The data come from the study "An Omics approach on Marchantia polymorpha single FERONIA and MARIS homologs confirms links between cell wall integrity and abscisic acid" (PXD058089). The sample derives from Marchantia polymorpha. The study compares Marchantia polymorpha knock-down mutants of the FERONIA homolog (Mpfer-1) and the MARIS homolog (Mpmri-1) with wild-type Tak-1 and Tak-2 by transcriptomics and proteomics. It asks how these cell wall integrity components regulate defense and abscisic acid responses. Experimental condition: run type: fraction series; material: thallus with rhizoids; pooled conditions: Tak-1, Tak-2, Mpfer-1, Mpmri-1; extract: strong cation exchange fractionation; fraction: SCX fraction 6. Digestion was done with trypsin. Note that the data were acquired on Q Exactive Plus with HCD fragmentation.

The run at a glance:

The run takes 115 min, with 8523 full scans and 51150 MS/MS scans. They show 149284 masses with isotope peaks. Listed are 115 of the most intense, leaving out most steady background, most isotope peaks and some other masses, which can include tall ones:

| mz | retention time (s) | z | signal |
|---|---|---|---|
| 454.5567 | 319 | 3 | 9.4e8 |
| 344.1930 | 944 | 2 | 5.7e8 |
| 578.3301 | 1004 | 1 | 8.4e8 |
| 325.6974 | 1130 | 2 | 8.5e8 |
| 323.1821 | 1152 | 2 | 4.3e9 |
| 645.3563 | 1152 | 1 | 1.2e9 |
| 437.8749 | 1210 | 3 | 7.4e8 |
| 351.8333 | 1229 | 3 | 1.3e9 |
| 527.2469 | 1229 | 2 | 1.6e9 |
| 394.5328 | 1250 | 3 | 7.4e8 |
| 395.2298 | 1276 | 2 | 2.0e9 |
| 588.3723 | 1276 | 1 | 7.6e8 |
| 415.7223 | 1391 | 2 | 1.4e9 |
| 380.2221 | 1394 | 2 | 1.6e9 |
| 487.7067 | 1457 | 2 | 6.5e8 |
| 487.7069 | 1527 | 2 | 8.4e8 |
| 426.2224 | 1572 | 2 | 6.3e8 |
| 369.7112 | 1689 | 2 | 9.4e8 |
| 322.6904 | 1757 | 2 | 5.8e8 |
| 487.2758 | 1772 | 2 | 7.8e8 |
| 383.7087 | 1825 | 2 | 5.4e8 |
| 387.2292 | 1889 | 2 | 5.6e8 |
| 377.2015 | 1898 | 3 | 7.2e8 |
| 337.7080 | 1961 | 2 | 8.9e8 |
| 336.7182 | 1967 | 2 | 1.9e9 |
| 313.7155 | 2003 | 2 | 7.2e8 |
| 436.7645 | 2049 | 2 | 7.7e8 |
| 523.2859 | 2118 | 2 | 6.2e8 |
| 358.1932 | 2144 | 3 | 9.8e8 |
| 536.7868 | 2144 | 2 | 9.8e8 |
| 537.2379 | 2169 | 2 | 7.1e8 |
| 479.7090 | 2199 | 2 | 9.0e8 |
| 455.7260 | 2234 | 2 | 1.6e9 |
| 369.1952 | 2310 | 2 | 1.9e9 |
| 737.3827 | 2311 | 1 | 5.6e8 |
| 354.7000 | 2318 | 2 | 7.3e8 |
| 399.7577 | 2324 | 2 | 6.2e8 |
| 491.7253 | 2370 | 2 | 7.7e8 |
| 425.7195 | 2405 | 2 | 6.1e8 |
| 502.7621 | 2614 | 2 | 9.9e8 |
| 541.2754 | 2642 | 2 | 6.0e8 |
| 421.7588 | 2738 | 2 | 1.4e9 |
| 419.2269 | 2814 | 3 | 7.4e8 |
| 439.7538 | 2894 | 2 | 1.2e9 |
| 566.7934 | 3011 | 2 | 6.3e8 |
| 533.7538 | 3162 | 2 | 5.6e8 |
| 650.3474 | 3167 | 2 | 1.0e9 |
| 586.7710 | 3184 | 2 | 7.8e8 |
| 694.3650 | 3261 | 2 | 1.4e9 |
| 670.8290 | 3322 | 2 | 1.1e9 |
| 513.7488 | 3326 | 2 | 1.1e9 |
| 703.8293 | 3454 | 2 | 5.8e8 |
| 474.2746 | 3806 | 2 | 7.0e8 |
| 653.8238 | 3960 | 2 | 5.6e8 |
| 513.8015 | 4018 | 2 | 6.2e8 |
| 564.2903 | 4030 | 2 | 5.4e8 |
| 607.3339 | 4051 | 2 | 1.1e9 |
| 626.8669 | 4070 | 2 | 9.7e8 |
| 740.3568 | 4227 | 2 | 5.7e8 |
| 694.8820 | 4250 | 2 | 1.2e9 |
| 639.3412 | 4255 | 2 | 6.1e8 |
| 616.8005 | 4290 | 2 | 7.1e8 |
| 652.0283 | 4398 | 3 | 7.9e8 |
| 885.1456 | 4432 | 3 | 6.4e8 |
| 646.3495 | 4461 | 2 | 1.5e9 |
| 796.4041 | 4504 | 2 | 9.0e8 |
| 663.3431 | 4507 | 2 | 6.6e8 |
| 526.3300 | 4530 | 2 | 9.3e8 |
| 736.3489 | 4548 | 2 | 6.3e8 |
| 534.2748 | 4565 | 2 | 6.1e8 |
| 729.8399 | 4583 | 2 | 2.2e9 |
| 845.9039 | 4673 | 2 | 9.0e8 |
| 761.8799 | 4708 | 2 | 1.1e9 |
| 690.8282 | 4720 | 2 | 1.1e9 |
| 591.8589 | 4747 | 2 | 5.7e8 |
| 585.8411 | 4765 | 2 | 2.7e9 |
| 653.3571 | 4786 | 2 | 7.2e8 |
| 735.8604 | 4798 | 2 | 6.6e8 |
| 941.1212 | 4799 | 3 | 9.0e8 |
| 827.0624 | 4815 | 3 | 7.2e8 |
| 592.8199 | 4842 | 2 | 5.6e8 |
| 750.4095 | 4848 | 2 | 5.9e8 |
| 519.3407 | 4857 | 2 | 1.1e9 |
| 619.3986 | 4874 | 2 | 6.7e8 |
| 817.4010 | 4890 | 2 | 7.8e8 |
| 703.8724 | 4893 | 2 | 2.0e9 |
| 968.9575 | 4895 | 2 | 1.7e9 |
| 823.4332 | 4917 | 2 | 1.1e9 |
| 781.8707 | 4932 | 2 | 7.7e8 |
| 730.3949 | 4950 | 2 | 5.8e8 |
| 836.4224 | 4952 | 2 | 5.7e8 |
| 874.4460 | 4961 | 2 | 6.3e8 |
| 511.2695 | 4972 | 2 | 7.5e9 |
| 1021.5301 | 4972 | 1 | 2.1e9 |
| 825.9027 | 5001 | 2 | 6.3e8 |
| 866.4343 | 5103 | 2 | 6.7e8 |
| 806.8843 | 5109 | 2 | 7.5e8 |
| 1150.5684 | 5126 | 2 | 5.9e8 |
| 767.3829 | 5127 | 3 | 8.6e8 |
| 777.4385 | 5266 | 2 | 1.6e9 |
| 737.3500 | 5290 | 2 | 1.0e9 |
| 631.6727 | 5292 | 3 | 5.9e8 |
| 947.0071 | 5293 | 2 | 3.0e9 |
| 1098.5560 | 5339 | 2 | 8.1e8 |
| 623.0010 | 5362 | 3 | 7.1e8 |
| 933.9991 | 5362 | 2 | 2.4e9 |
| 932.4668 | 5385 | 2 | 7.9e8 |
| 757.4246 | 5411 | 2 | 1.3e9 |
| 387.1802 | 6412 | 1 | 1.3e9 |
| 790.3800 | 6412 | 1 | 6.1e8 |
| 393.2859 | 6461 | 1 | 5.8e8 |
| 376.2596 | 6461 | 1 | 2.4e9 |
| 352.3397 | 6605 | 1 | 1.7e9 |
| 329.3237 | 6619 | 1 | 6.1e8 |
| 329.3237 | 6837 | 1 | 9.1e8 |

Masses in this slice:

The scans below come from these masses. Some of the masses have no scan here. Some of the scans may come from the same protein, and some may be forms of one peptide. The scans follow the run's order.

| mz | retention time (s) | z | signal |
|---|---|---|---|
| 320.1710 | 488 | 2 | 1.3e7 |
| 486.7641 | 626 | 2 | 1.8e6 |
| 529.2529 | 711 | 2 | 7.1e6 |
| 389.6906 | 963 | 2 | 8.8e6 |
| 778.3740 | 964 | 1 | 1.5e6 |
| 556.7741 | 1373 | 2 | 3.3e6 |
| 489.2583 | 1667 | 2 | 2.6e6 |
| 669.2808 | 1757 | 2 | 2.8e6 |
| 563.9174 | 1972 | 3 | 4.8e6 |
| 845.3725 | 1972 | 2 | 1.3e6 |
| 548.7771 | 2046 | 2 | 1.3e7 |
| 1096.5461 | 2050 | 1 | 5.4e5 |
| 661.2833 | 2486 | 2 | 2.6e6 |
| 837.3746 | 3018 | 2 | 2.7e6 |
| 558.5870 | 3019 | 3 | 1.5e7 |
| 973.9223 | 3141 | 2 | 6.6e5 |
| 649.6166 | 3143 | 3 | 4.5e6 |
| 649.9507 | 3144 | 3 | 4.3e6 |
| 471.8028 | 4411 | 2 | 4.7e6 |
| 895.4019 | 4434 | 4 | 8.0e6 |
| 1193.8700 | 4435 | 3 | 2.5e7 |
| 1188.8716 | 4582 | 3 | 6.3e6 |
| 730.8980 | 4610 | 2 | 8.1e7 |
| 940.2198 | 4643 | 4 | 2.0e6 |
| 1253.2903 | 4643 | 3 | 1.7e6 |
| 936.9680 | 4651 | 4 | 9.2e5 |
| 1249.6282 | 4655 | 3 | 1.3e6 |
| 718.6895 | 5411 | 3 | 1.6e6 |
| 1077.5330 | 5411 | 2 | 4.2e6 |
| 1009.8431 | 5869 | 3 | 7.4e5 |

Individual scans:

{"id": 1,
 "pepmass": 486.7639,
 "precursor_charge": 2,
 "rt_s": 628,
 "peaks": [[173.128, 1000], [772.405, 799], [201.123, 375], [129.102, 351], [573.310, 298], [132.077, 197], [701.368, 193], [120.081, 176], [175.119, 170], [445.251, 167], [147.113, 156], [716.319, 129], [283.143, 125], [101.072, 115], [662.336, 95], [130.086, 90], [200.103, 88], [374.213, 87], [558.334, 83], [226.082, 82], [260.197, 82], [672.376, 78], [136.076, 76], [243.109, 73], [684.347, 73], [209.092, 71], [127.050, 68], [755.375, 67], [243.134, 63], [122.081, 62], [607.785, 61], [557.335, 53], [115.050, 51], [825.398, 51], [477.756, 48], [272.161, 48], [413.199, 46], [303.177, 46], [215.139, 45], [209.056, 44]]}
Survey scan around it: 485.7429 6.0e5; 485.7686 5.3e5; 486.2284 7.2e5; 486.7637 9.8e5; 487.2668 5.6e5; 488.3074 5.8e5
Peptide matches:
#1 TVAQQAAQR [confident]
From: N-acetyltransferase domain-containing protein (AXG93_2079s1170, A0A176VS21)
Peak assignments: 101.072 -> Q immonium; 173.128 -> a2; 175.119 -> y1; 200.103 -> internal AQ; 201.123 -> b2; 272.161 -> b3; 303.177 -> y2; 374.213 -> y3; 445.251 -> y4; 477.756 -> prec-H2O^2; 573.310 -> y5; 684.347 -> y6-NH3; 701.368 -> y6; 755.375 -> y7-NH3; 772.405 -> y7

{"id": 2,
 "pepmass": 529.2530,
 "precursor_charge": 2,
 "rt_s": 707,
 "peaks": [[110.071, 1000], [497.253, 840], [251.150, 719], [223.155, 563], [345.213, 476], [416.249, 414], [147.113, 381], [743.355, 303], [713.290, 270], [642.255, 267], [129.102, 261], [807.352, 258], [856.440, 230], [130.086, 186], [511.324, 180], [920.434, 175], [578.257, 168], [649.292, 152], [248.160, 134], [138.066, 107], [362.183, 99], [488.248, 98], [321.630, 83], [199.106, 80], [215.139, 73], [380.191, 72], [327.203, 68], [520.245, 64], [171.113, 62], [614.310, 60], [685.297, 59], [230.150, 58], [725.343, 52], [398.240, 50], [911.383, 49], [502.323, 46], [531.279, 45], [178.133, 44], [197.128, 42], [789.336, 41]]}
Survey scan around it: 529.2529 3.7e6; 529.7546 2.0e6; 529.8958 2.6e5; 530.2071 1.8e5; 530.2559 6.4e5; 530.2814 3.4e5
Peptide matches:
#1 HLEM(ox)DAPTK [confident]
From: N-acetyltransferase domain-containing protein (AXG93_2079s1170, A0A176VS21)
Peak assignments: 110.071 -> H immonium; 129.102 -> y1-H2O; 130.086 -> y1-NH3; 147.113 -> y1; 171.113 -> internal PT-CO; 199.106 -> internal PT; 223.155 -> a2; 230.150 -> y2-H2O; 248.160 -> y2; 251.150 -> b2; 321.630 -> b5^2; 327.203 -> y3-H2O; 345.213 -> y3; 362.183 -> b3-H2O; 380.191 -> b3; 398.240 -> y4-H2O; 416.249 -> y4; 497.253 -> prec-CH4SO^2; 520.245 -> prec-H2O^2; 531.279 -> y5; 578.257 -> b5-CH4SO; 614.310 -> y6-CH4SO; 642.255 -> b5; 649.292 -> b6-CH4SO; 685.297 -> a6; 713.290 -> b6; 743.355 -> y7-CH4SO; 789.336 -> y7-H2O; 807.352 -> y7; 856.440 -> y8-CH4SO; 911.383 -> b8; 920.434 -> y8

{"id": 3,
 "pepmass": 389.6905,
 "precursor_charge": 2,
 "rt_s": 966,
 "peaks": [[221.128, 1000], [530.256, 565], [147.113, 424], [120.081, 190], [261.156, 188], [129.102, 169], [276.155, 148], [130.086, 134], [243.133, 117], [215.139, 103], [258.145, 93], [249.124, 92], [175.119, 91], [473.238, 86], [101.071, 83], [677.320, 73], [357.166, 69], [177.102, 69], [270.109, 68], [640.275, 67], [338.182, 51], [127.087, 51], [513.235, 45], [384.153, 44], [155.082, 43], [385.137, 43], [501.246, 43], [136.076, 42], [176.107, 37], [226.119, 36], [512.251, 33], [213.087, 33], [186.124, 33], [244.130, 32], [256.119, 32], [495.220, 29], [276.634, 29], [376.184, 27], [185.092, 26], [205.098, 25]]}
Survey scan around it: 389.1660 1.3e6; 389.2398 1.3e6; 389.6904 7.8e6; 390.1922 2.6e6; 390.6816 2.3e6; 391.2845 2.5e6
Peptide matches:
#1 TFGPDNK [confident]
From: N-acetyltransferase domain-containing protein (AXG93_2079s1170, A0A176VS21)
Peak assignments: 120.081 -> F immonium; 127.087 -> internal GP-CO; 129.102 -> y1-H2O; 130.086 -> y1-NH3; 147.113 -> y1; 155.082 -> internal GP; 177.102 -> internal FG-CO; 185.092 -> internal PD-CO; 205.098 -> internal FG; 213.087 -> internal PD; 221.128 -> a2; 244.130 -> y2-NH3; 249.124 -> b2; 261.156 -> y2; 270.109 -> internal GPD; 376.184 -> y3; 384.153 -> internal GPDN; 473.238 -> y4; 512.251 -> y5-H2O; 513.235 -> y5-NH3; 530.256 -> y5; 677.320 -> y6

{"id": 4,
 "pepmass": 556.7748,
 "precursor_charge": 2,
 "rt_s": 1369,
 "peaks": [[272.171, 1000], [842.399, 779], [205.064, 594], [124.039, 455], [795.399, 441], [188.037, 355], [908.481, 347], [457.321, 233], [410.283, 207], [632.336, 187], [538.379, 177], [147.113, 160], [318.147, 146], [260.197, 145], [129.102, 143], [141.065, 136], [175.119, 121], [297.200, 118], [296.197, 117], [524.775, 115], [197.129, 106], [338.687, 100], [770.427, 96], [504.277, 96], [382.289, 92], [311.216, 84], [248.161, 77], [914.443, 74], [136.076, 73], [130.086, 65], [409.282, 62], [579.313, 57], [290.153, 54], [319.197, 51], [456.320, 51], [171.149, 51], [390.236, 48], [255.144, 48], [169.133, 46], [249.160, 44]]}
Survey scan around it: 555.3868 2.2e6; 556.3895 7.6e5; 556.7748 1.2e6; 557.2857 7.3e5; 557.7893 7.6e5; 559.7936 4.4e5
Peptide matches:
#1 GM(ox)IYQNAATK [confident]
From: Dirigent protein (Mp_3g24140, A0AAF6B485)
Peak assignments: 129.102 -> y1-H2O; 130.086 -> y1-NH3; 136.076 -> Y immonium; 141.065 -> b2-CH4SO; 147.113 -> y1; 205.064 -> b2; 248.161 -> y2; 290.153 -> a3; 318.147 -> b3; 319.197 -> y3; 390.236 -> y4; 504.277 -> y5; 524.775 -> prec-CH4SO^2; 632.336 -> y6; 795.399 -> y7; 908.481 -> y8

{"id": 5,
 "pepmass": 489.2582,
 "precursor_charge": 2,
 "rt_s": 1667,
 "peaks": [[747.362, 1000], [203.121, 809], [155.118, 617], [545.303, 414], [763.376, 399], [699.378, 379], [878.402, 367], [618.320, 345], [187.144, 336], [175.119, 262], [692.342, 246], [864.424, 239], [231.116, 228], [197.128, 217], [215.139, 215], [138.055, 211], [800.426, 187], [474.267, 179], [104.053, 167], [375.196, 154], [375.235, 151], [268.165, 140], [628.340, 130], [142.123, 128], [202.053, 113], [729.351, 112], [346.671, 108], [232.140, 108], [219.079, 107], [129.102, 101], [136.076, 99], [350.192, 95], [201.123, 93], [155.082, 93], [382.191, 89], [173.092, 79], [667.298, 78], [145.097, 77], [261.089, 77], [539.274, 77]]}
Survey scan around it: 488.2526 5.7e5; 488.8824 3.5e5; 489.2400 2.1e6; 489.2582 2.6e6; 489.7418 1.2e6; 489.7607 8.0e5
Peptide matches:
#1 ITAM(ox)AVAER [confident]
From: N-acetyltransferase domain-containing protein (AXG93_2079s1170, A0A176VS21)
Peak assignments: 104.053 -> M immonium; 175.119 -> y1; 187.144 -> a2; 197.128 -> b2-H2O; 215.139 -> b2; 268.165 -> b3-H2O; 346.671 -> y6^2; 350.192 -> y7-CH4SO^2; 375.196 -> y3; 382.191 -> y7^2; 474.267 -> y4; 545.303 -> y5; 628.340 -> y6-CH4SO; 692.342 -> y6; 699.378 -> y7-CH4SO; 763.376 -> y7; 800.426 -> y8-CH4SO; 864.424 -> y8
Probably co-isolated: VMEQDSLR (2+, m/z 489.24): 231.116 -> b2; 375.235 -> y3; 618.320 -> y5; 747.362 -> y6; 878.402 -> y7

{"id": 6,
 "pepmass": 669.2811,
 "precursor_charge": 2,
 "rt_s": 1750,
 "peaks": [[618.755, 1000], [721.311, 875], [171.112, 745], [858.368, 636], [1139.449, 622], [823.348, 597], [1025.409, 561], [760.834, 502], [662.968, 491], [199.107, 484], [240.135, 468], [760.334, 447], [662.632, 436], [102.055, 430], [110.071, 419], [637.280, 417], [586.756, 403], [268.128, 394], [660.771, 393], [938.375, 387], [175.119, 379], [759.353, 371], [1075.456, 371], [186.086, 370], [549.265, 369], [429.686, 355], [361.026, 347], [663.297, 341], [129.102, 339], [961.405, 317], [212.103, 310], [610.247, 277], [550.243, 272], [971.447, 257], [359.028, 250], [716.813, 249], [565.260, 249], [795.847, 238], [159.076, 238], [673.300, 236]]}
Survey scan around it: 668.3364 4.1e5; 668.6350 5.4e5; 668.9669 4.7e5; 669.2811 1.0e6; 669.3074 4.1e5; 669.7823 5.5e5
Peptide matches:
#1 TPNSDSWM(ox)NNR [confident]
From: N-acetyltransferase domain-containing protein (AXG93_2079s1170, A0A176VS21)
Peak assignments: 171.112 -> a2; 175.119 -> y1; 199.107 -> b2; 550.243 -> y4; 586.756 -> y10-CH4SO^2; 610.247 -> y10-NH3^2; 618.755 -> y10^2; 637.280 -> prec-CH4SO^2; 660.771 -> prec-NH3^2; 759.353 -> y6-CH4SO; 823.348 -> y6; 938.375 -> y7; 961.405 -> y8-CH4SO; 1025.409 -> y8; 1075.456 -> y9-CH4SO; 1139.449 -> y9

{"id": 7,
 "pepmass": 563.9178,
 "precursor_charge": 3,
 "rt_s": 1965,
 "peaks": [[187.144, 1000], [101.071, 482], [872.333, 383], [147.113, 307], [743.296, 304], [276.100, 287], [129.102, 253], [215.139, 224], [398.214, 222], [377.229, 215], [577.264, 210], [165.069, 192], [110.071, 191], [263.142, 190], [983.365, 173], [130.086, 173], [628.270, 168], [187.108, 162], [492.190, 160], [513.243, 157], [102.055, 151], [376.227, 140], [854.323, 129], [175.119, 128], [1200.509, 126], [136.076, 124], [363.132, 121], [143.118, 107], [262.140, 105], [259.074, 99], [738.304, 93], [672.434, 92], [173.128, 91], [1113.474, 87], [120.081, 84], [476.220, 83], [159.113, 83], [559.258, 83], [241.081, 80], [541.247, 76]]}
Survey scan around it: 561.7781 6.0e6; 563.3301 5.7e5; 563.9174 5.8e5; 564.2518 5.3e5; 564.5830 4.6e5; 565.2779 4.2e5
Peptide matches:
#1 TLM(ox)QSLQEDDDGGHK [confident]
From: N-acetyltransferase domain-containing protein (AXG93_2079s1170, A0A176VS21)
Peak assignments: 101.071 -> Q immonium; 102.055 -> E immonium; 110.071 -> H immonium; 129.102 -> y1-H2O; 130.086 -> y1-NH3; 147.113 -> y1; 187.144 -> a2; 215.139 -> b2; 276.100 -> internal M(ox)Q; 363.132 -> internal M(ox)QS; 398.214 -> y4; 476.220 -> internal LM(ox)QS; 492.190 -> y9-NH3^2; 513.243 -> y5; 559.258 -> b5-H2O; 577.264 -> b5; 628.270 -> y6; 738.304 -> y13^2; 743.296 -> y7; 854.323 -> y8-H2O; 872.333 -> y8; 983.365 -> y9-NH3; 1113.474 -> y10; 1200.509 -> y11

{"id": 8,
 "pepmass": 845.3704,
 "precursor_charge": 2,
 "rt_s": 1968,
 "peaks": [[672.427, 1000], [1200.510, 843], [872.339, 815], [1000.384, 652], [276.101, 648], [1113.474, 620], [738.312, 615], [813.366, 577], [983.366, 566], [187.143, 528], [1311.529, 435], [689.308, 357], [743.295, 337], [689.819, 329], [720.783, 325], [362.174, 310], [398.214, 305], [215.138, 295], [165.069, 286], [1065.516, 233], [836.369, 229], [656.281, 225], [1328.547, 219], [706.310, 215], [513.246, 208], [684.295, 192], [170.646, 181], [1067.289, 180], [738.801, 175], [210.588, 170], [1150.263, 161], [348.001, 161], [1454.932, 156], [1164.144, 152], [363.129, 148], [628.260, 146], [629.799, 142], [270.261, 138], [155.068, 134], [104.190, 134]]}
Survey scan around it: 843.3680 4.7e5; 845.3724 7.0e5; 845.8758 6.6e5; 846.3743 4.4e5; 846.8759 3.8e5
The same neutral mass as scan 7, at another charge and at about the same time. Recurring here: scan 7's y4, y5, y6, y7, y8, y10, y11 and y13^2.
Peptide matches:
#1 TLM(ox)QSLQEDDDGGHK [confident]
From: N-acetyltransferase domain-containing protein (AXG93_2079s1170, A0A176VS21)
Peak assignments: 187.143 -> a2; 215.138 -> b2; 276.101 -> internal M(ox)Q; 362.174 -> b3; 398.214 -> y4; 513.246 -> y5; 628.260 -> y6; 656.281 -> y12-NH3^2; 706.310 -> y13-CH4SO^2; 738.312 -> y13^2; 743.295 -> y7; 836.369 -> prec-H2O^2; 872.339 -> y8; 983.366 -> y9-NH3; 1000.384 -> y9; 1113.474 -> y10; 1200.510 -> y11; 1311.529 -> y12-NH3; 1328.547 -> y12

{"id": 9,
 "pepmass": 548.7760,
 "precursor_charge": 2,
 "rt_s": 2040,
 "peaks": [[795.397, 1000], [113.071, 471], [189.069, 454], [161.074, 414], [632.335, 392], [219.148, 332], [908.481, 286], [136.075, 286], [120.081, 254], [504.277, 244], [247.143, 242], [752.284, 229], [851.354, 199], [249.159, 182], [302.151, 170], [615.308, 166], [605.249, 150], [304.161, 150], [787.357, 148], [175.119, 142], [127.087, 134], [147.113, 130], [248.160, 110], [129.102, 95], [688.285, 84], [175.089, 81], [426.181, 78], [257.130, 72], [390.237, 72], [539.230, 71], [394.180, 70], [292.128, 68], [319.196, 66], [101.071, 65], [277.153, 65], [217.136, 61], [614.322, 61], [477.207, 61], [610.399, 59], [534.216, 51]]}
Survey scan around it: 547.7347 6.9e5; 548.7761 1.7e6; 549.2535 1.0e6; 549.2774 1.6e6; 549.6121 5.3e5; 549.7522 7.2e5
Compared with scan 4, this peptide measures about 16.00 Da lighter. The peaks in common include that scan's y1, y2, y3, y4, y5, y6, y7 and y8. Shifted by that mass: that scan's b2 to 189.069, b3 to 302.151.
Peptide matches:
#1 GMIYQNAATK [confident]
From: Dirigent protein (Mp_3g24140, A0AAF6B485)
Peak assignments: 101.071 -> Q immonium; 129.102 -> y1-H2O; 136.075 -> Y immonium; 147.113 -> y1; 161.074 -> a2; 189.069 -> b2; 248.160 -> y2; 249.159 -> internal IY-CO; 277.153 -> internal IY; 292.128 -> internal YQ; 302.151 -> b3; 319.196 -> y3; 390.237 -> y4; 477.207 -> internal YQNA; 504.277 -> y5; 614.322 -> y6-H2O; 615.308 -> y6-NH3; 632.335 -> y6; 795.397 -> y7; 908.481 -> y8
Probably co-isolated: VFVM(ox)ADDER (2+, m/z 549.25): 175.119 -> y1; 247.143 -> b2; 304.161 -> y2; 534.216 -> y4; 605.249 -> y5; 752.284 -> y6; 851.354 -> y7

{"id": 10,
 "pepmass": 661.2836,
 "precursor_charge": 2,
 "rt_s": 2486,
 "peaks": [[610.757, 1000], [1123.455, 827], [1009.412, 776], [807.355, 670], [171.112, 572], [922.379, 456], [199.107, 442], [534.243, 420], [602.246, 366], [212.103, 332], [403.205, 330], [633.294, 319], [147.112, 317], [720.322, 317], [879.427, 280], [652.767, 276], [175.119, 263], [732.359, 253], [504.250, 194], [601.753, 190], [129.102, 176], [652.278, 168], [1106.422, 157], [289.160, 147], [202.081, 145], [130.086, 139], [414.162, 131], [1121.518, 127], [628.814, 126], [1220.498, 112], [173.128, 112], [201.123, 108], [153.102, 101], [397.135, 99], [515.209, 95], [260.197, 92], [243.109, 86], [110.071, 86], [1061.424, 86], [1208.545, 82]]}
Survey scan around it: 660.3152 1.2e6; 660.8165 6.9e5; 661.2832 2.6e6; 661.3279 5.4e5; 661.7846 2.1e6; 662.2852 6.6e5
Relative to scan 6, the neutral mass is about 16.00 Da lighter. The peaks in common include scan 6's b2 and y1. Shifted by that mass: scan 6's y4 to 534.243, y6 to 807.355, y7 to 922.379, y8 to 1009.412, y9 to 1123.455.
Peptide matches:
#1 TPNSDSWMNNR [confident]
From: N-acetyltransferase domain-containing protein (AXG93_2079s1170, A0A176VS21)
Peak assignments: 171.112 -> a2; 175.119 -> y1; 199.107 -> b2; 202.081 -> internal NS; 212.103 -> internal PN; 289.160 -> y2; 403.205 -> y3; 414.162 -> internal PNSD; 515.209 -> b5; 534.243 -> y4; 601.753 -> y10-H2O^2; 602.246 -> b6; 610.757 -> y10^2; 652.278 -> prec-H2O^2; 652.767 -> prec-NH3^2; 720.322 -> y5; 807.355 -> y6; 922.379 -> y7; 1009.412 -> y8; 1106.422 -> y9-NH3; 1123.455 -> y9; 1220.498 -> y10
Probably co-isolated: LSGGQFVESQNR (2+, m/z 661.33): 201.123 -> b2; 504.250 -> y4; 633.294 -> y5; 732.359 -> y6; 879.427 -> y7

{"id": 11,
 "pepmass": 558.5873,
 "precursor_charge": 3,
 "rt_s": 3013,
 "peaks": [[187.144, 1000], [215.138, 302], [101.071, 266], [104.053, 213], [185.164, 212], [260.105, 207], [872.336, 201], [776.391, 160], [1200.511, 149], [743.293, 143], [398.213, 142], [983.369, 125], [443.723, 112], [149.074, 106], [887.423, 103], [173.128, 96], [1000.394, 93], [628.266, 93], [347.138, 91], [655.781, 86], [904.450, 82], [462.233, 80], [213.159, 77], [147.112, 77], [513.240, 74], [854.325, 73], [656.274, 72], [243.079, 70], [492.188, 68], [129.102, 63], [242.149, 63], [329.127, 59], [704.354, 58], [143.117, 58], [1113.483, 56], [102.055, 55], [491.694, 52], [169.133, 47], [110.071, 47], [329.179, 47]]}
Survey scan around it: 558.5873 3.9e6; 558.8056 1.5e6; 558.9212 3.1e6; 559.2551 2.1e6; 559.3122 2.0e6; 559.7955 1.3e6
Compared with scan 8, the neutral mass is about 15.99 Da lighter. Shared peaks include that scan's y4, y5, y6, y7, y8, y9, y10 and y11.
Peptide matches:
#1 TLMQSLQEDDDGGHK [confident]
From: N-acetyltransferase domain-containing protein (AXG93_2079s1170, A0A176VS21)
Peak assignments: 101.071 -> Q immonium; 102.055 -> E immonium; 104.053 -> M immonium; 110.071 -> H immonium; 129.102 -> y1-H2O; 147.112 -> y1; 187.144 -> a2; 215.138 -> b2; 242.149 -> internal LQ; 260.105 -> internal MQ; 329.127 -> internal MQS-H2O; 329.179 -> internal QSL; 347.138 -> internal MQS; 398.213 -> y4; 491.694 -> y9-H2O^2; 492.188 -> y9-NH3^2; 513.240 -> y5; 628.266 -> y6; 655.781 -> y12-H2O^2; 656.274 -> y12-NH3^2; 743.293 -> y7; 854.325 -> y8-H2O; 872.336 -> y8; 983.369 -> y9-NH3; 1000.394 -> y9; 1113.483 -> y10; 1200.511 -> y11

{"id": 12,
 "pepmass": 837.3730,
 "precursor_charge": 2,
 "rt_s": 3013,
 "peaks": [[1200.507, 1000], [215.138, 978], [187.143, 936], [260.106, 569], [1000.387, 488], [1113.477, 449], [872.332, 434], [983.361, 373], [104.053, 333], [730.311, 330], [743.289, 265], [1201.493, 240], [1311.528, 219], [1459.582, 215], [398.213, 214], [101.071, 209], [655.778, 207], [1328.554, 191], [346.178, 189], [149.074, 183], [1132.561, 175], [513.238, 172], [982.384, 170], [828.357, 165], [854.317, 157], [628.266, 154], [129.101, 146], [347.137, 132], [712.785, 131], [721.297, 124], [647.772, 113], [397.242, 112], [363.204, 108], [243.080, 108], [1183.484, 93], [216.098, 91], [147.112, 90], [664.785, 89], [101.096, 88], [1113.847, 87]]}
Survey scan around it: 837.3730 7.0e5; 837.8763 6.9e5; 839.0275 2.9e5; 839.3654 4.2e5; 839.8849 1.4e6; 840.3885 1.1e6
Same neutral mass as scan 11, at another charge and at about the same time. The peaks in common include scan 11's y4, y5, y6, y7, y8, y9, y10 and y11.
Peptide matches:
#1 TLMQSLQEDDDGGHK [confident]
From: N-acetyltransferase domain-containing protein (AXG93_2079s1170, A0A176VS21)
Peak assignments: 101.071 -> Q immonium; 104.053 -> M immonium; 129.101 -> y1-H2O; 147.112 -> y1; 187.143 -> a2; 215.138 -> b2; 216.098 -> internal QS; 260.106 -> internal MQ; 346.178 -> b3; 347.137 -> internal MQS; 398.213 -> y4; 513.238 -> y5; 628.266 -> y6; 655.778 -> y12-H2O^2; 664.785 -> y12^2; 721.297 -> y13-H2O^2; 730.311 -> y13^2; 743.289 -> y7; 828.357 -> prec-H2O^2; 854.317 -> y8-H2O; 872.332 -> y8; 982.384 -> y9-H2O; 983.361 -> y9-NH3; 1000.387 -> y9; 1113.477 -> y10; 1183.484 -> y11-NH3; 1200.507 -> y11; 1311.528 -> y12-NH3; 1328.554 -> y12

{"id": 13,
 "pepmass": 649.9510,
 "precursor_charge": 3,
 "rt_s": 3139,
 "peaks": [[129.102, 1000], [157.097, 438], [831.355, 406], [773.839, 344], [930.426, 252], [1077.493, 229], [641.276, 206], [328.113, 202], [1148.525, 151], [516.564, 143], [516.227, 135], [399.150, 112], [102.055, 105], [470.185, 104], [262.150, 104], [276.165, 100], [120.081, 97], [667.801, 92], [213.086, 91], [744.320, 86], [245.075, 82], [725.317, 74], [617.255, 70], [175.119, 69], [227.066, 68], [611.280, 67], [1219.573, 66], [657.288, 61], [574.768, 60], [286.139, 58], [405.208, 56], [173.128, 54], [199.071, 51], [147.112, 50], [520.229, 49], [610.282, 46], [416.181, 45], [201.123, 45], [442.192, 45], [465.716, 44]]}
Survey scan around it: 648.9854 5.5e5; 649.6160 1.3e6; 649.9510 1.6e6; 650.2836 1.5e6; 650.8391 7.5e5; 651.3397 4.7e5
Peptide matches:
#1 GVEDPDDAAFVSSHDETR isolated at M+1 [confident]
From: N-acetyltransferase domain-containing protein (AXG93_2079s1170, A0A176VS21)
Peak assignments: 102.055 -> E immonium; 120.081 -> F immonium; 129.102 -> a2; 157.097 -> b2; 175.119 -> y1; 213.086 -> internal DP; 227.066 -> internal ED-H2O; 245.075 -> internal ED; 276.165 -> y2; 286.139 -> b3; 328.113 -> internal DPD; 399.150 -> internal PDDA; 405.208 -> y3; 416.181 -> y7^2; 465.716 -> y8^2; 470.185 -> internal PDDAA; 520.229 -> y4; 574.768 -> y10^2; 610.282 -> y11^2; 617.255 -> internal PDDAAF; 657.288 -> y5; 667.801 -> y12^2; 725.317 -> y13^2; 744.320 -> y6; 773.839 -> y14^2; 831.355 -> y7; 930.426 -> y8; 1077.493 -> y9; 1148.525 -> y10; 1219.573 -> y11

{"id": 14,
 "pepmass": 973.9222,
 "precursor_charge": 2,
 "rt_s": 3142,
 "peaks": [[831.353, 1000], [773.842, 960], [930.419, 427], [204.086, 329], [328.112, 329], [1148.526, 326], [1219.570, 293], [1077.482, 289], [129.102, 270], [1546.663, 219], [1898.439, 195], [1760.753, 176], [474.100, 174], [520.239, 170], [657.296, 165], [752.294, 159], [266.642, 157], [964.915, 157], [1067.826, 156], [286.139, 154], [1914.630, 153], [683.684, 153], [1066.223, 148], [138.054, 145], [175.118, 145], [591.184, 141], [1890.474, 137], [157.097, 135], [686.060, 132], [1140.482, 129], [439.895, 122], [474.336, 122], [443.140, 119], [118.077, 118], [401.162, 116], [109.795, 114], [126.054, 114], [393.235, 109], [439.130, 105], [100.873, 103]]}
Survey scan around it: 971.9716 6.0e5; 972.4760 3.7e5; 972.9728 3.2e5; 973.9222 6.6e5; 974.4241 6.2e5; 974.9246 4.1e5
Peptide matches:
#1 GVEDPDDAAFVSSHDETR [confident]
From: N-acetyltransferase domain-containing protein (AXG93_2079s1170, A0A176VS21)
Peak assignments: 129.102 -> a2; 157.097 -> b2; 175.118 -> y1; 286.139 -> b3; 328.112 -> internal DPD; 401.162 -> b4; 443.140 -> internal DPDD; 520.239 -> y4; 657.296 -> y5; 773.842 -> y14^2; 831.353 -> y7; 930.419 -> y8; 964.915 -> prec-H2O^2; 1077.482 -> y9; 1148.526 -> y10; 1219.570 -> y11; 1546.663 -> y14

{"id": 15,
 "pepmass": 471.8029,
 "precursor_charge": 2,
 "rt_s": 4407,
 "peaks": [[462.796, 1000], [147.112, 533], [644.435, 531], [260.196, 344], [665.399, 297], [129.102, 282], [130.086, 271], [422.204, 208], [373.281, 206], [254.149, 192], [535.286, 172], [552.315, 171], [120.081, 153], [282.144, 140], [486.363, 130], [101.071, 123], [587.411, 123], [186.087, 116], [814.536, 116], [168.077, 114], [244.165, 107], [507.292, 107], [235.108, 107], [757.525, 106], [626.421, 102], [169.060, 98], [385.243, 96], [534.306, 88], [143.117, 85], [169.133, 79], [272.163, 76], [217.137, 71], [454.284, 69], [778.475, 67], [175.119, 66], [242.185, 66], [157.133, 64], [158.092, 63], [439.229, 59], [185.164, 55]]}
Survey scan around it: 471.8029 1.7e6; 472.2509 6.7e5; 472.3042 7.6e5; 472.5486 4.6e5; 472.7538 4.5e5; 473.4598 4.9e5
Peptide matches:
#1 QGLGTILLK [confident]
From: N-acetyltransferase domain-containing protein (AXG93_2079s1170, A0A176VS21)
Peak assignments: 101.071 -> a1; 129.102 -> y1-H2O; 130.086 -> y1-NH3; 147.112 -> y1; 158.092 -> a2; 168.077 -> b2-H2O; 169.060 -> b2-NH3; 186.087 -> b2; 242.185 -> y2-H2O; 260.196 -> y2; 282.144 -> b3-NH3; 373.281 -> y3; 385.243 -> internal LGTI; 439.229 -> b5-H2O; 462.796 -> prec-H2O^2; 486.363 -> y4; 552.315 -> b6-H2O; 587.411 -> y5; 626.421 -> y6-H2O; 644.435 -> y6; 665.399 -> b7-H2O; 757.525 -> y7; 778.475 -> b8-H2O; 814.536 -> y8

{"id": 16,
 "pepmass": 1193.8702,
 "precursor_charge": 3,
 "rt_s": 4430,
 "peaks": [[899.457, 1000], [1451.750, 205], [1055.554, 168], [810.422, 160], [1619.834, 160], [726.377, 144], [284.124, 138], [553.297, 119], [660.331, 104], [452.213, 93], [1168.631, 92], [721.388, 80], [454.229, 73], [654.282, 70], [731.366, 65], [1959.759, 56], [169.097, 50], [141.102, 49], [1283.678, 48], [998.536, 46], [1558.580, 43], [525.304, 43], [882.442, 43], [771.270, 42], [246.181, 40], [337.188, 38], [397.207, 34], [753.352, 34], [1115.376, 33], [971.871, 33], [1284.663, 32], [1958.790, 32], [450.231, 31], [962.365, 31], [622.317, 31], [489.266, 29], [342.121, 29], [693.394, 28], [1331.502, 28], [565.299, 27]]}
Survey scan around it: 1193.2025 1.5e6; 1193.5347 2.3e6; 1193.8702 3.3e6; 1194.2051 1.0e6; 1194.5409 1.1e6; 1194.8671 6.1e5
Peptide matches:
#1 GHM(ox)WNEDNDSENLSQGGAPAPADLGVPAAGNQDVK isolated at M+2 [leaning]
From: N-acetyltransferase domain-containing protein (AXG93_2079s1170, A0A176VS21), if the peptide is right
Peak assignments: 141.102 -> internal AP-CO; 169.097 -> internal AP; 246.181 -> y2; 284.124 -> internal PAD; 337.188 -> internal APAP; 342.121 -> b3; 397.207 -> internal PADL; 450.231 -> y9^2; 452.213 -> internal PAPAD; 454.229 -> internal PADLG; 489.266 -> y4; 553.297 -> internal PADLGV; 565.299 -> internal PAPADL; 660.331 -> y6; 726.377 -> y15^2; 731.366 -> y7; 810.422 -> y17^2; 882.442 -> y9-NH3; 899.457 -> y9; 998.536 -> y10; 1055.554 -> y11; 1115.376 -> b9; 1168.631 -> y12; 1451.750 -> y15; 1558.580 -> b13; 1619.834 -> y17

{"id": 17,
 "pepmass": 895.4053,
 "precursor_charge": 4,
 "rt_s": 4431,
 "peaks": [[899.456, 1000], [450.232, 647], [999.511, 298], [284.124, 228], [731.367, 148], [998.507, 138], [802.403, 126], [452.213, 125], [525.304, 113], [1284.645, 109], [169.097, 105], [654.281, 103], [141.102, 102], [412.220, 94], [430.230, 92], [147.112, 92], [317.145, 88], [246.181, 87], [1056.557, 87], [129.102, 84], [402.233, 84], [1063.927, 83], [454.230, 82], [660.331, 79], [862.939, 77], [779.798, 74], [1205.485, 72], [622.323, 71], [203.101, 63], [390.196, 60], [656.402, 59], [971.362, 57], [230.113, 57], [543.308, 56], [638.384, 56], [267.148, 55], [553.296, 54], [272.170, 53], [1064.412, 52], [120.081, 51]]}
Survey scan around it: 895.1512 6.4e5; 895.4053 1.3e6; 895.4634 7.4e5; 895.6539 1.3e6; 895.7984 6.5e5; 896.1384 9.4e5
Peptide matches:
#1 GHM(ox)WNEDNDSENLSQGGAPAPADLGVPAAGNQDVK isolated at M+1 [leaning]
#2 GHMW(ox)NEDNDSENLSQGGAPAPADLGVPAAGNQDVK isolated at M+1 [doubtful]
Same sequence; the site is what is uncertain.
From: N-acetyltransferase domain-containing protein (AXG93_2079s1170, A0A176VS21)
Peak assignments (top candidate): 129.102 -> y1-H2O; 141.102 -> internal AP-CO; 147.112 -> y1; 169.097 -> internal AP; 246.181 -> y2; 284.124 -> internal PAD; 450.232 -> y9^2; 452.213 -> internal PAPAD; 454.230 -> internal PADLG; 553.296 -> internal PADLGV; 660.331 -> y6; 731.367 -> y7; 779.798 -> b13^2; 802.403 -> y8; 899.456 -> y9; 971.362 -> b18-NH3^2; 1063.927 -> b20^2; 1205.485 -> b23^2

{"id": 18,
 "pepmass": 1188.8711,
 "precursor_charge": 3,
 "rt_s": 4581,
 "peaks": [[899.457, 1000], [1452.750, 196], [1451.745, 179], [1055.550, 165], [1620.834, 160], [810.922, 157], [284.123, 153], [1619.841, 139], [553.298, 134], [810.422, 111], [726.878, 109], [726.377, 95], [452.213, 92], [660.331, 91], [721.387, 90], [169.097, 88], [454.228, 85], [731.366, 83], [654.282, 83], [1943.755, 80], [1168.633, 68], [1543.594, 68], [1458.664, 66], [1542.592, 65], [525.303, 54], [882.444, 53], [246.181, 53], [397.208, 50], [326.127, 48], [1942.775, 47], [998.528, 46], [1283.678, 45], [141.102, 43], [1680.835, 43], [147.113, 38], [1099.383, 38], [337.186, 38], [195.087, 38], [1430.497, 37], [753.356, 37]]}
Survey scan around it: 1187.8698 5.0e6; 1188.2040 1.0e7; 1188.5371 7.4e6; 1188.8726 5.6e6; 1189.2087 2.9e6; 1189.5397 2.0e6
Peptide matches:
#1 GHMWNEDNDSENLSQGGAPAPADLGVPAAGNQDVK isolated at M+3 [leaning]
#2 GHMWNEDNDSEN(deam)LSQGGAPAPADLGVPAAGNQDVK isolated at M+2 [doubtful]
A deamidated peptide is hard to tell from a heavier isotope of the unmodified one.
From: N-acetyltransferase domain-containing protein (AXG93_2079s1170, A0A176VS21)
Peak assignments (top candidate): 141.102 -> internal AP-CO; 147.113 -> y1; 169.097 -> internal AP; 195.087 -> b2; 246.181 -> y2; 284.123 -> internal PAD; 326.127 -> b3; 337.186 -> internal APAP; 397.208 -> internal PADL; 452.213 -> internal PAPAD; 454.228 -> internal PADLG; 553.298 -> internal PADLGV; 660.331 -> y6; 726.377 -> y15^2; 726.878 -> y15^2+i; 731.366 -> y7; 810.422 -> y17^2; 810.922 -> y17^2+i; 899.457 -> y9; 998.528 -> y10; 1055.550 -> y11; 1099.383 -> b9; 1168.633 -> y12; 1451.745 -> y15; 1452.750 -> y15+i; 1542.592 -> b13; 1543.594 -> b13+i; 1619.841 -> y17; 1620.834 -> y17+i; 1942.775 -> b18

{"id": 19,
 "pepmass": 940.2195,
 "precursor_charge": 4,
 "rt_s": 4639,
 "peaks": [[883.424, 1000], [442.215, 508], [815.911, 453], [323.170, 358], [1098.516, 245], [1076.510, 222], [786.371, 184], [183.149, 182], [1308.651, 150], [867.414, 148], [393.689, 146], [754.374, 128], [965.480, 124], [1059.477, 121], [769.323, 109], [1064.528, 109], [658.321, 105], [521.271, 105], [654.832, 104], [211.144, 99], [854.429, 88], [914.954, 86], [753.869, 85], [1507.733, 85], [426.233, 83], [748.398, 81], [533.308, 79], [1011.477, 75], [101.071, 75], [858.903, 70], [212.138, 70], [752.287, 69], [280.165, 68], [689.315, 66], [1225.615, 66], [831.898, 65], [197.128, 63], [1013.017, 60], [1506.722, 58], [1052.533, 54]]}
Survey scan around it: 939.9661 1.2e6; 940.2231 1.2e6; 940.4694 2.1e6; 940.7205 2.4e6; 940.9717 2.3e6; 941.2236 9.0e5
Peptide matches:
#1 QSNNSHTPPLPPQTYAPVPTPPQPISQPPPNESSR [fairly confident]
From: a variant or close relative of N-acetyltransferase domain-containing protein (AXG93_2079s1170, A0A176VS21)
Peak assignments: 101.071 -> a1; 183.149 -> internal PL-CO; 197.128 -> internal PV; 211.144 -> internal PL; 323.170 -> internal PPQ; 393.689 -> y7^2; 426.233 -> internal QPIS; 442.215 -> y8^2; 521.271 -> internal PTPPQ; 533.308 -> internal PLPPQ; 654.832 -> y12^2; 658.321 -> internal PPQTYA; 689.315 -> y6; 752.287 -> b7-NH3; 769.323 -> b7; 786.371 -> y7; 815.911 -> y15^2; 831.898 -> b15^2; 858.903 -> b16-NH3^2; 867.414 -> b16^2; 883.424 -> y8; 914.954 -> y17^2; 965.480 -> b18^2; 1011.477 -> y9; 1013.017 -> y19^2; 1059.477 -> b10-NH3; 1064.528 -> b20^2; 1076.510 -> b10; 1098.516 -> y10; 1225.615 -> b23^2; 1308.651 -> y12

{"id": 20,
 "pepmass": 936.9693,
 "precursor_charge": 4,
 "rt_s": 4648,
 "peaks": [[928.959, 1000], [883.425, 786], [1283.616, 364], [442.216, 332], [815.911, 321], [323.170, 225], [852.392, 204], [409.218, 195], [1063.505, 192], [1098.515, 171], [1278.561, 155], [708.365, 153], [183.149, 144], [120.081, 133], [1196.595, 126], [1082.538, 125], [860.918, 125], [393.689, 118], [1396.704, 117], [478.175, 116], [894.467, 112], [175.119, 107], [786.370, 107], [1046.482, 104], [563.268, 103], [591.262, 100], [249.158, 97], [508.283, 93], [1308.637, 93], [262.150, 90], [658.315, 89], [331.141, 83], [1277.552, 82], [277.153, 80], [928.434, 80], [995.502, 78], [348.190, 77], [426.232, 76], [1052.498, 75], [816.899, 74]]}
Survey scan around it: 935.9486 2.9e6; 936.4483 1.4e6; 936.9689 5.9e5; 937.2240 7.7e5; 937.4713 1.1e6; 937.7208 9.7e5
Peptide matches:
#1 QSNTSHTPPLPPQTYAPVPTPPQPISQPPPNESSR [fairly confident]
From: N-acetyltransferase domain-containing protein (AXG93_2079s1170, A0A176VS21)
Peak assignments: 175.119 -> y1; 262.150 -> y2; 323.170 -> internal PPQ; 393.689 -> y7^2; 426.232 -> internal QPIS; 442.216 -> y8^2; 658.315 -> internal PPQTYA; 786.370 -> y7; 815.911 -> y15^2; 852.392 -> b16-NH3^2; 860.918 -> b16^2; 883.425 -> y8; 1046.482 -> b10-NH3; 1063.505 -> b10; 1098.515 -> y10; 1308.637 -> y12
Probably co-isolated: AVC(cam)M(ox)ISNSTSVAEVFSR (2+, m/z 937.44): 331.141 -> b3; 409.218 -> y3; 478.175 -> b4; 508.283 -> y4; 591.262 -> b5; 708.365 -> y6; 894.467 -> y8; 1082.538 -> y10; 1196.595 -> y11; 1283.616 -> y12; 1396.704 -> y13

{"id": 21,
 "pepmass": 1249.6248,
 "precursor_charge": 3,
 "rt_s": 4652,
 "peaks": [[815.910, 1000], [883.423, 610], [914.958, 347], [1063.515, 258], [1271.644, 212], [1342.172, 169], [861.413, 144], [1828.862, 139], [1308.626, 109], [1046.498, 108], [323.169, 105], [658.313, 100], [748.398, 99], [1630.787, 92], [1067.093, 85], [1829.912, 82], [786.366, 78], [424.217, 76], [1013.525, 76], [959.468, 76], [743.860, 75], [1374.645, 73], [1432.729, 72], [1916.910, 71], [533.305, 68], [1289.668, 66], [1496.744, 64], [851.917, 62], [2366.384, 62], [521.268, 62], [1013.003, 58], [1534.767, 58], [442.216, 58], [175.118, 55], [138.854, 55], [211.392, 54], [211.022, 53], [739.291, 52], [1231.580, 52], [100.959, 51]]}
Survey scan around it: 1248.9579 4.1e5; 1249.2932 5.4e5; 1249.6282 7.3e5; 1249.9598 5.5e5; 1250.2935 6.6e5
Peptide matches:
#1 QSNTSHTPPLPPQ(deam)TYAPVPTPPQPISQPPPNESSR isolated at M+1 [tentative]
From: N-acetyltransferase domain-containing protein (AXG93_2079s1170, A0A176VS21), if the peptide is right
Peak assignments: 175.118 -> y1; 323.169 -> internal PPQ; 424.217 -> internal TPPQ; 442.216 -> y8^2; 521.268 -> internal PTPPQ; 533.305 -> internal PPQPI; 739.291 -> b7-NH3; 786.366 -> y7; 815.910 -> y15^2; 861.413 -> b16^2; 883.423 -> y8; 914.958 -> y17^2; 959.468 -> b18^2; 1046.498 -> b10-NH3; 1063.515 -> b10; 1342.172 -> y25^2

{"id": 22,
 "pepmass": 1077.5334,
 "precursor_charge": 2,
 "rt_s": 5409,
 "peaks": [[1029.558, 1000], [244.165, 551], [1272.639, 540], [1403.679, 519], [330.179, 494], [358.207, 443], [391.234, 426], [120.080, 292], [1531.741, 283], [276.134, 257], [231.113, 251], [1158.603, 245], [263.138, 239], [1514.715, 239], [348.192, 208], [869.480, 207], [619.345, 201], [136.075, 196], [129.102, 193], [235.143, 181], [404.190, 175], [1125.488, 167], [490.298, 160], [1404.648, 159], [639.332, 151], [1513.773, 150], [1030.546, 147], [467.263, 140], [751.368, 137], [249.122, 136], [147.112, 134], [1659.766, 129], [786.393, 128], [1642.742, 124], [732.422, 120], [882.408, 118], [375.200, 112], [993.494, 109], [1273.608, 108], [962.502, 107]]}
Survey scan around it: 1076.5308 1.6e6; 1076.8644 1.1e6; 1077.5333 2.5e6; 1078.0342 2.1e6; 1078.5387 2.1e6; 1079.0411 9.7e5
Peptide matches:
#1 FTVFQQMNEPAEIEVFPK [confident]
From: Dirigent protein (Mp_3g24140, A0AAF6B485)
Peak assignments: 120.080 -> F immonium; 129.102 -> y1-H2O; 147.112 -> y1; 231.113 -> b2-H2O; 244.165 -> y2; 249.122 -> b2; 276.134 -> internal FQ; 330.179 -> b3-H2O; 348.192 -> b3; 375.200 -> internal VFQ; 391.234 -> y3; 404.190 -> internal FQQ; 490.298 -> y4; 619.345 -> y5; 639.332 -> internal PAEIEV; 732.422 -> y6; 751.368 -> b6; 882.408 -> b7; 1029.558 -> y9; 1125.488 -> b9; 1158.603 -> y10; 1272.639 -> y11; 1403.679 -> y12; 1404.648 -> b12-H2O; 1514.715 -> y13-NH3; 1531.741 -> y13

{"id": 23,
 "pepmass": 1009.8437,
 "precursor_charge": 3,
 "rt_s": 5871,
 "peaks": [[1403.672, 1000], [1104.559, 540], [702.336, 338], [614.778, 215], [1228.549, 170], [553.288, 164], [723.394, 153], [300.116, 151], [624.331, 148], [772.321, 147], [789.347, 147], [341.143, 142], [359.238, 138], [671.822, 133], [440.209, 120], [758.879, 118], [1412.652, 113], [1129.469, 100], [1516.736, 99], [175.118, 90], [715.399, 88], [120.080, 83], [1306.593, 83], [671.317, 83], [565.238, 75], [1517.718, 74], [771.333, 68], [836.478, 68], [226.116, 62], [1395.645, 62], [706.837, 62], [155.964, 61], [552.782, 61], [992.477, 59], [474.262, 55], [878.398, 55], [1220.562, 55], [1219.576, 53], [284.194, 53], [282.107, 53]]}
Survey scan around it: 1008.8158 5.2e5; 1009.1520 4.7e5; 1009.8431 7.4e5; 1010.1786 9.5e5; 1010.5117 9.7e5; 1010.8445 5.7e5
Peptide matches:
#1 GNGGNFEIPQDVLAVLPSDPYEQLDLAR [fairly confident]
From: N-acetyltransferase domain-containing protein (AXG93_2079s1170, A0A176VS21)
Peak assignments: 120.080 -> F immonium; 175.118 -> y1; 226.116 -> internal PQ; 282.107 -> internal PSD-H2O; 284.194 -> internal VLA; 300.116 -> internal PSD; 341.143 -> internal PQD; 359.238 -> y3; 440.209 -> internal PQDV; 474.262 -> y4; 552.782 -> y9^2; 553.288 -> internal PQDVL; 624.331 -> internal PQDVLA; 702.336 -> y12^2; 715.399 -> y6; 758.879 -> y13^2; 771.333 -> b8-H2O; 772.321 -> b8-NH3; 789.347 -> b8; 1104.559 -> y9; 1129.469 -> b11; 1219.576 -> y10; 1228.549 -> b12; 1306.593 -> y11; 1395.645 -> b14-NH3; 1403.672 -> y12; 1412.652 -> b14; 1516.736 -> y13

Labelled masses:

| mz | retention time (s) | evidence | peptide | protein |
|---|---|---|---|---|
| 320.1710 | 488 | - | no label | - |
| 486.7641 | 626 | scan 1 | TVAQQAAQR | N-acetyltransferase domain-containing protein (A0A176VS21) |
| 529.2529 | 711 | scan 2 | HLEM(ox)DAPTK | N-acetyltransferase domain-containing protein (A0A176VS21) |
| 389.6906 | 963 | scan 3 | TFGPDNK | N-acetyltransferase domain-containing protein (A0A176VS21) |
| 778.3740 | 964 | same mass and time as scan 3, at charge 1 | TFGPDNK | N-acetyltransferase domain-containing protein (A0A176VS21) |
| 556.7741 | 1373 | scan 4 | GM(ox)IYQNAATK | Dirigent protein (A0AAF6B485) |
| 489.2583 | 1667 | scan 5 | ITAM(ox)AVAER | N-acetyltransferase domain-containing protein (A0A176VS21) |
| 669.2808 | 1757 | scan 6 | TPNSDSWM(ox)NNR | N-acetyltransferase domain-containing protein (A0A176VS21) |
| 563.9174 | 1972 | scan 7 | TLM(ox)QSLQEDDDGGHK | N-acetyltransferase domain-containing protein (A0A176VS21) |
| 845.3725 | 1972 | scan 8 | TLM(ox)QSLQEDDDGGHK | N-acetyltransferase domain-containing protein (A0A176VS21) |
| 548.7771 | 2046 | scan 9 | GMIYQNAATK | Dirigent protein (A0AAF6B485) |
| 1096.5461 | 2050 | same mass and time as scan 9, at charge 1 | GMIYQNAATK | Dirigent protein (A0AAF6B485) |
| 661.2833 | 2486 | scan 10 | TPNSDSWMNNR | N-acetyltransferase domain-containing protein (A0A176VS21) |
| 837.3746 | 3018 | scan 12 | TLMQSLQEDDDGGHK | N-acetyltransferase domain-containing protein (A0A176VS21) |
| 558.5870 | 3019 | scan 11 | TLMQSLQEDDDGGHK | N-acetyltransferase domain-containing protein (A0A176VS21) |
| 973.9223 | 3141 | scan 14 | GVEDPDDAAFVSSHDETR | N-acetyltransferase domain-containing protein (A0A176VS21) |
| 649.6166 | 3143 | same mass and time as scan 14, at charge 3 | GVEDPDDAAFVSSHDETR | N-acetyltransferase domain-containing protein (A0A176VS21) |
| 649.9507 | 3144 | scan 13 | GVEDPDDAAFVSSHDETR isolated at M+1 | N-acetyltransferase domain-containing protein (A0A176VS21) |
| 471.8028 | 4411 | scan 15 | QGLGTILLK | N-acetyltransferase domain-containing protein (A0A176VS21) |
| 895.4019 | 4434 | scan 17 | GHM(ox)WNEDNDSENLSQGGAPAPADLGVPAAGNQDVK isolated at M+1 (site uncertain) | N-acetyltransferase domain-containing protein (A0A176VS21) |
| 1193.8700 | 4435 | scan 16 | GHM(ox)WNEDNDSENLSQGGAPAPADLGVPAAGNQDVK isolated at M+2 (uncertain) | N-acetyltransferase domain-containing protein (A0A176VS21), if the peptide is right |
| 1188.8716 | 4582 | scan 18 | GHMWNEDNDSENLSQGGAPAPADLGVPAAGNQDVK isolated at M+3 (uncertain) | N-acetyltransferase domain-containing protein (A0A176VS21) |
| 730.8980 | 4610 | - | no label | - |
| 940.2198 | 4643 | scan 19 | QSNNSHTPPLPPQTYAPVPTPPQPISQPPPNESSR | a variant or close relative of N-acetyltransferase domain-containing protein (A0A176VS21) |
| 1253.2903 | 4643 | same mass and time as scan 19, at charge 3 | QSNNSHTPPLPPQTYAPVPTPPQPISQPPPNESSR | a variant or close relative of N-acetyltransferase domain-containing protein (A0A176VS21) |
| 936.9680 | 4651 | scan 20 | QSNTSHTPPLPPQTYAPVPTPPQPISQPPPNESSR | N-acetyltransferase domain-containing protein (A0A176VS21) |
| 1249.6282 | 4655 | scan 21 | QSNTSHTPPLPPQ(deam)TYAPVPTPPQPISQPPPNESSR isolated at M+1 (uncertain) | N-acetyltransferase domain-containing protein (A0A176VS21), if the peptide is right |
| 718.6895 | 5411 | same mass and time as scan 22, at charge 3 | FTVFQQMNEPAEIEVFPK | Dirigent protein (A0AAF6B485) |
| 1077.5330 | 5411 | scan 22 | FTVFQQMNEPAEIEVFPK | Dirigent protein (A0AAF6B485) |
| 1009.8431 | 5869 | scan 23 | GNGGNFEIPQDVLAVLPSDPYEQLDLAR | N-acetyltransferase domain-containing protein (A0A176VS21) |

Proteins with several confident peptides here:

- Scans 1, 2, 3, 5, 6, 7, 8, 10, 11, 12, 13, 14, 15, 17, 18, 19, 20 and 23: 12 peptides of N-acetyltransferase domain-containing protein (AXG93_2079s1170, A0A176VS21) or of its close relatives. Scans 16 and 21 may belong here too.
- Scans 4, 9 and 22: 2 peptides of Dirigent protein (Mp_3g24140, A0AAF6B485). These scans cover residues 36-63 of its 171 residues.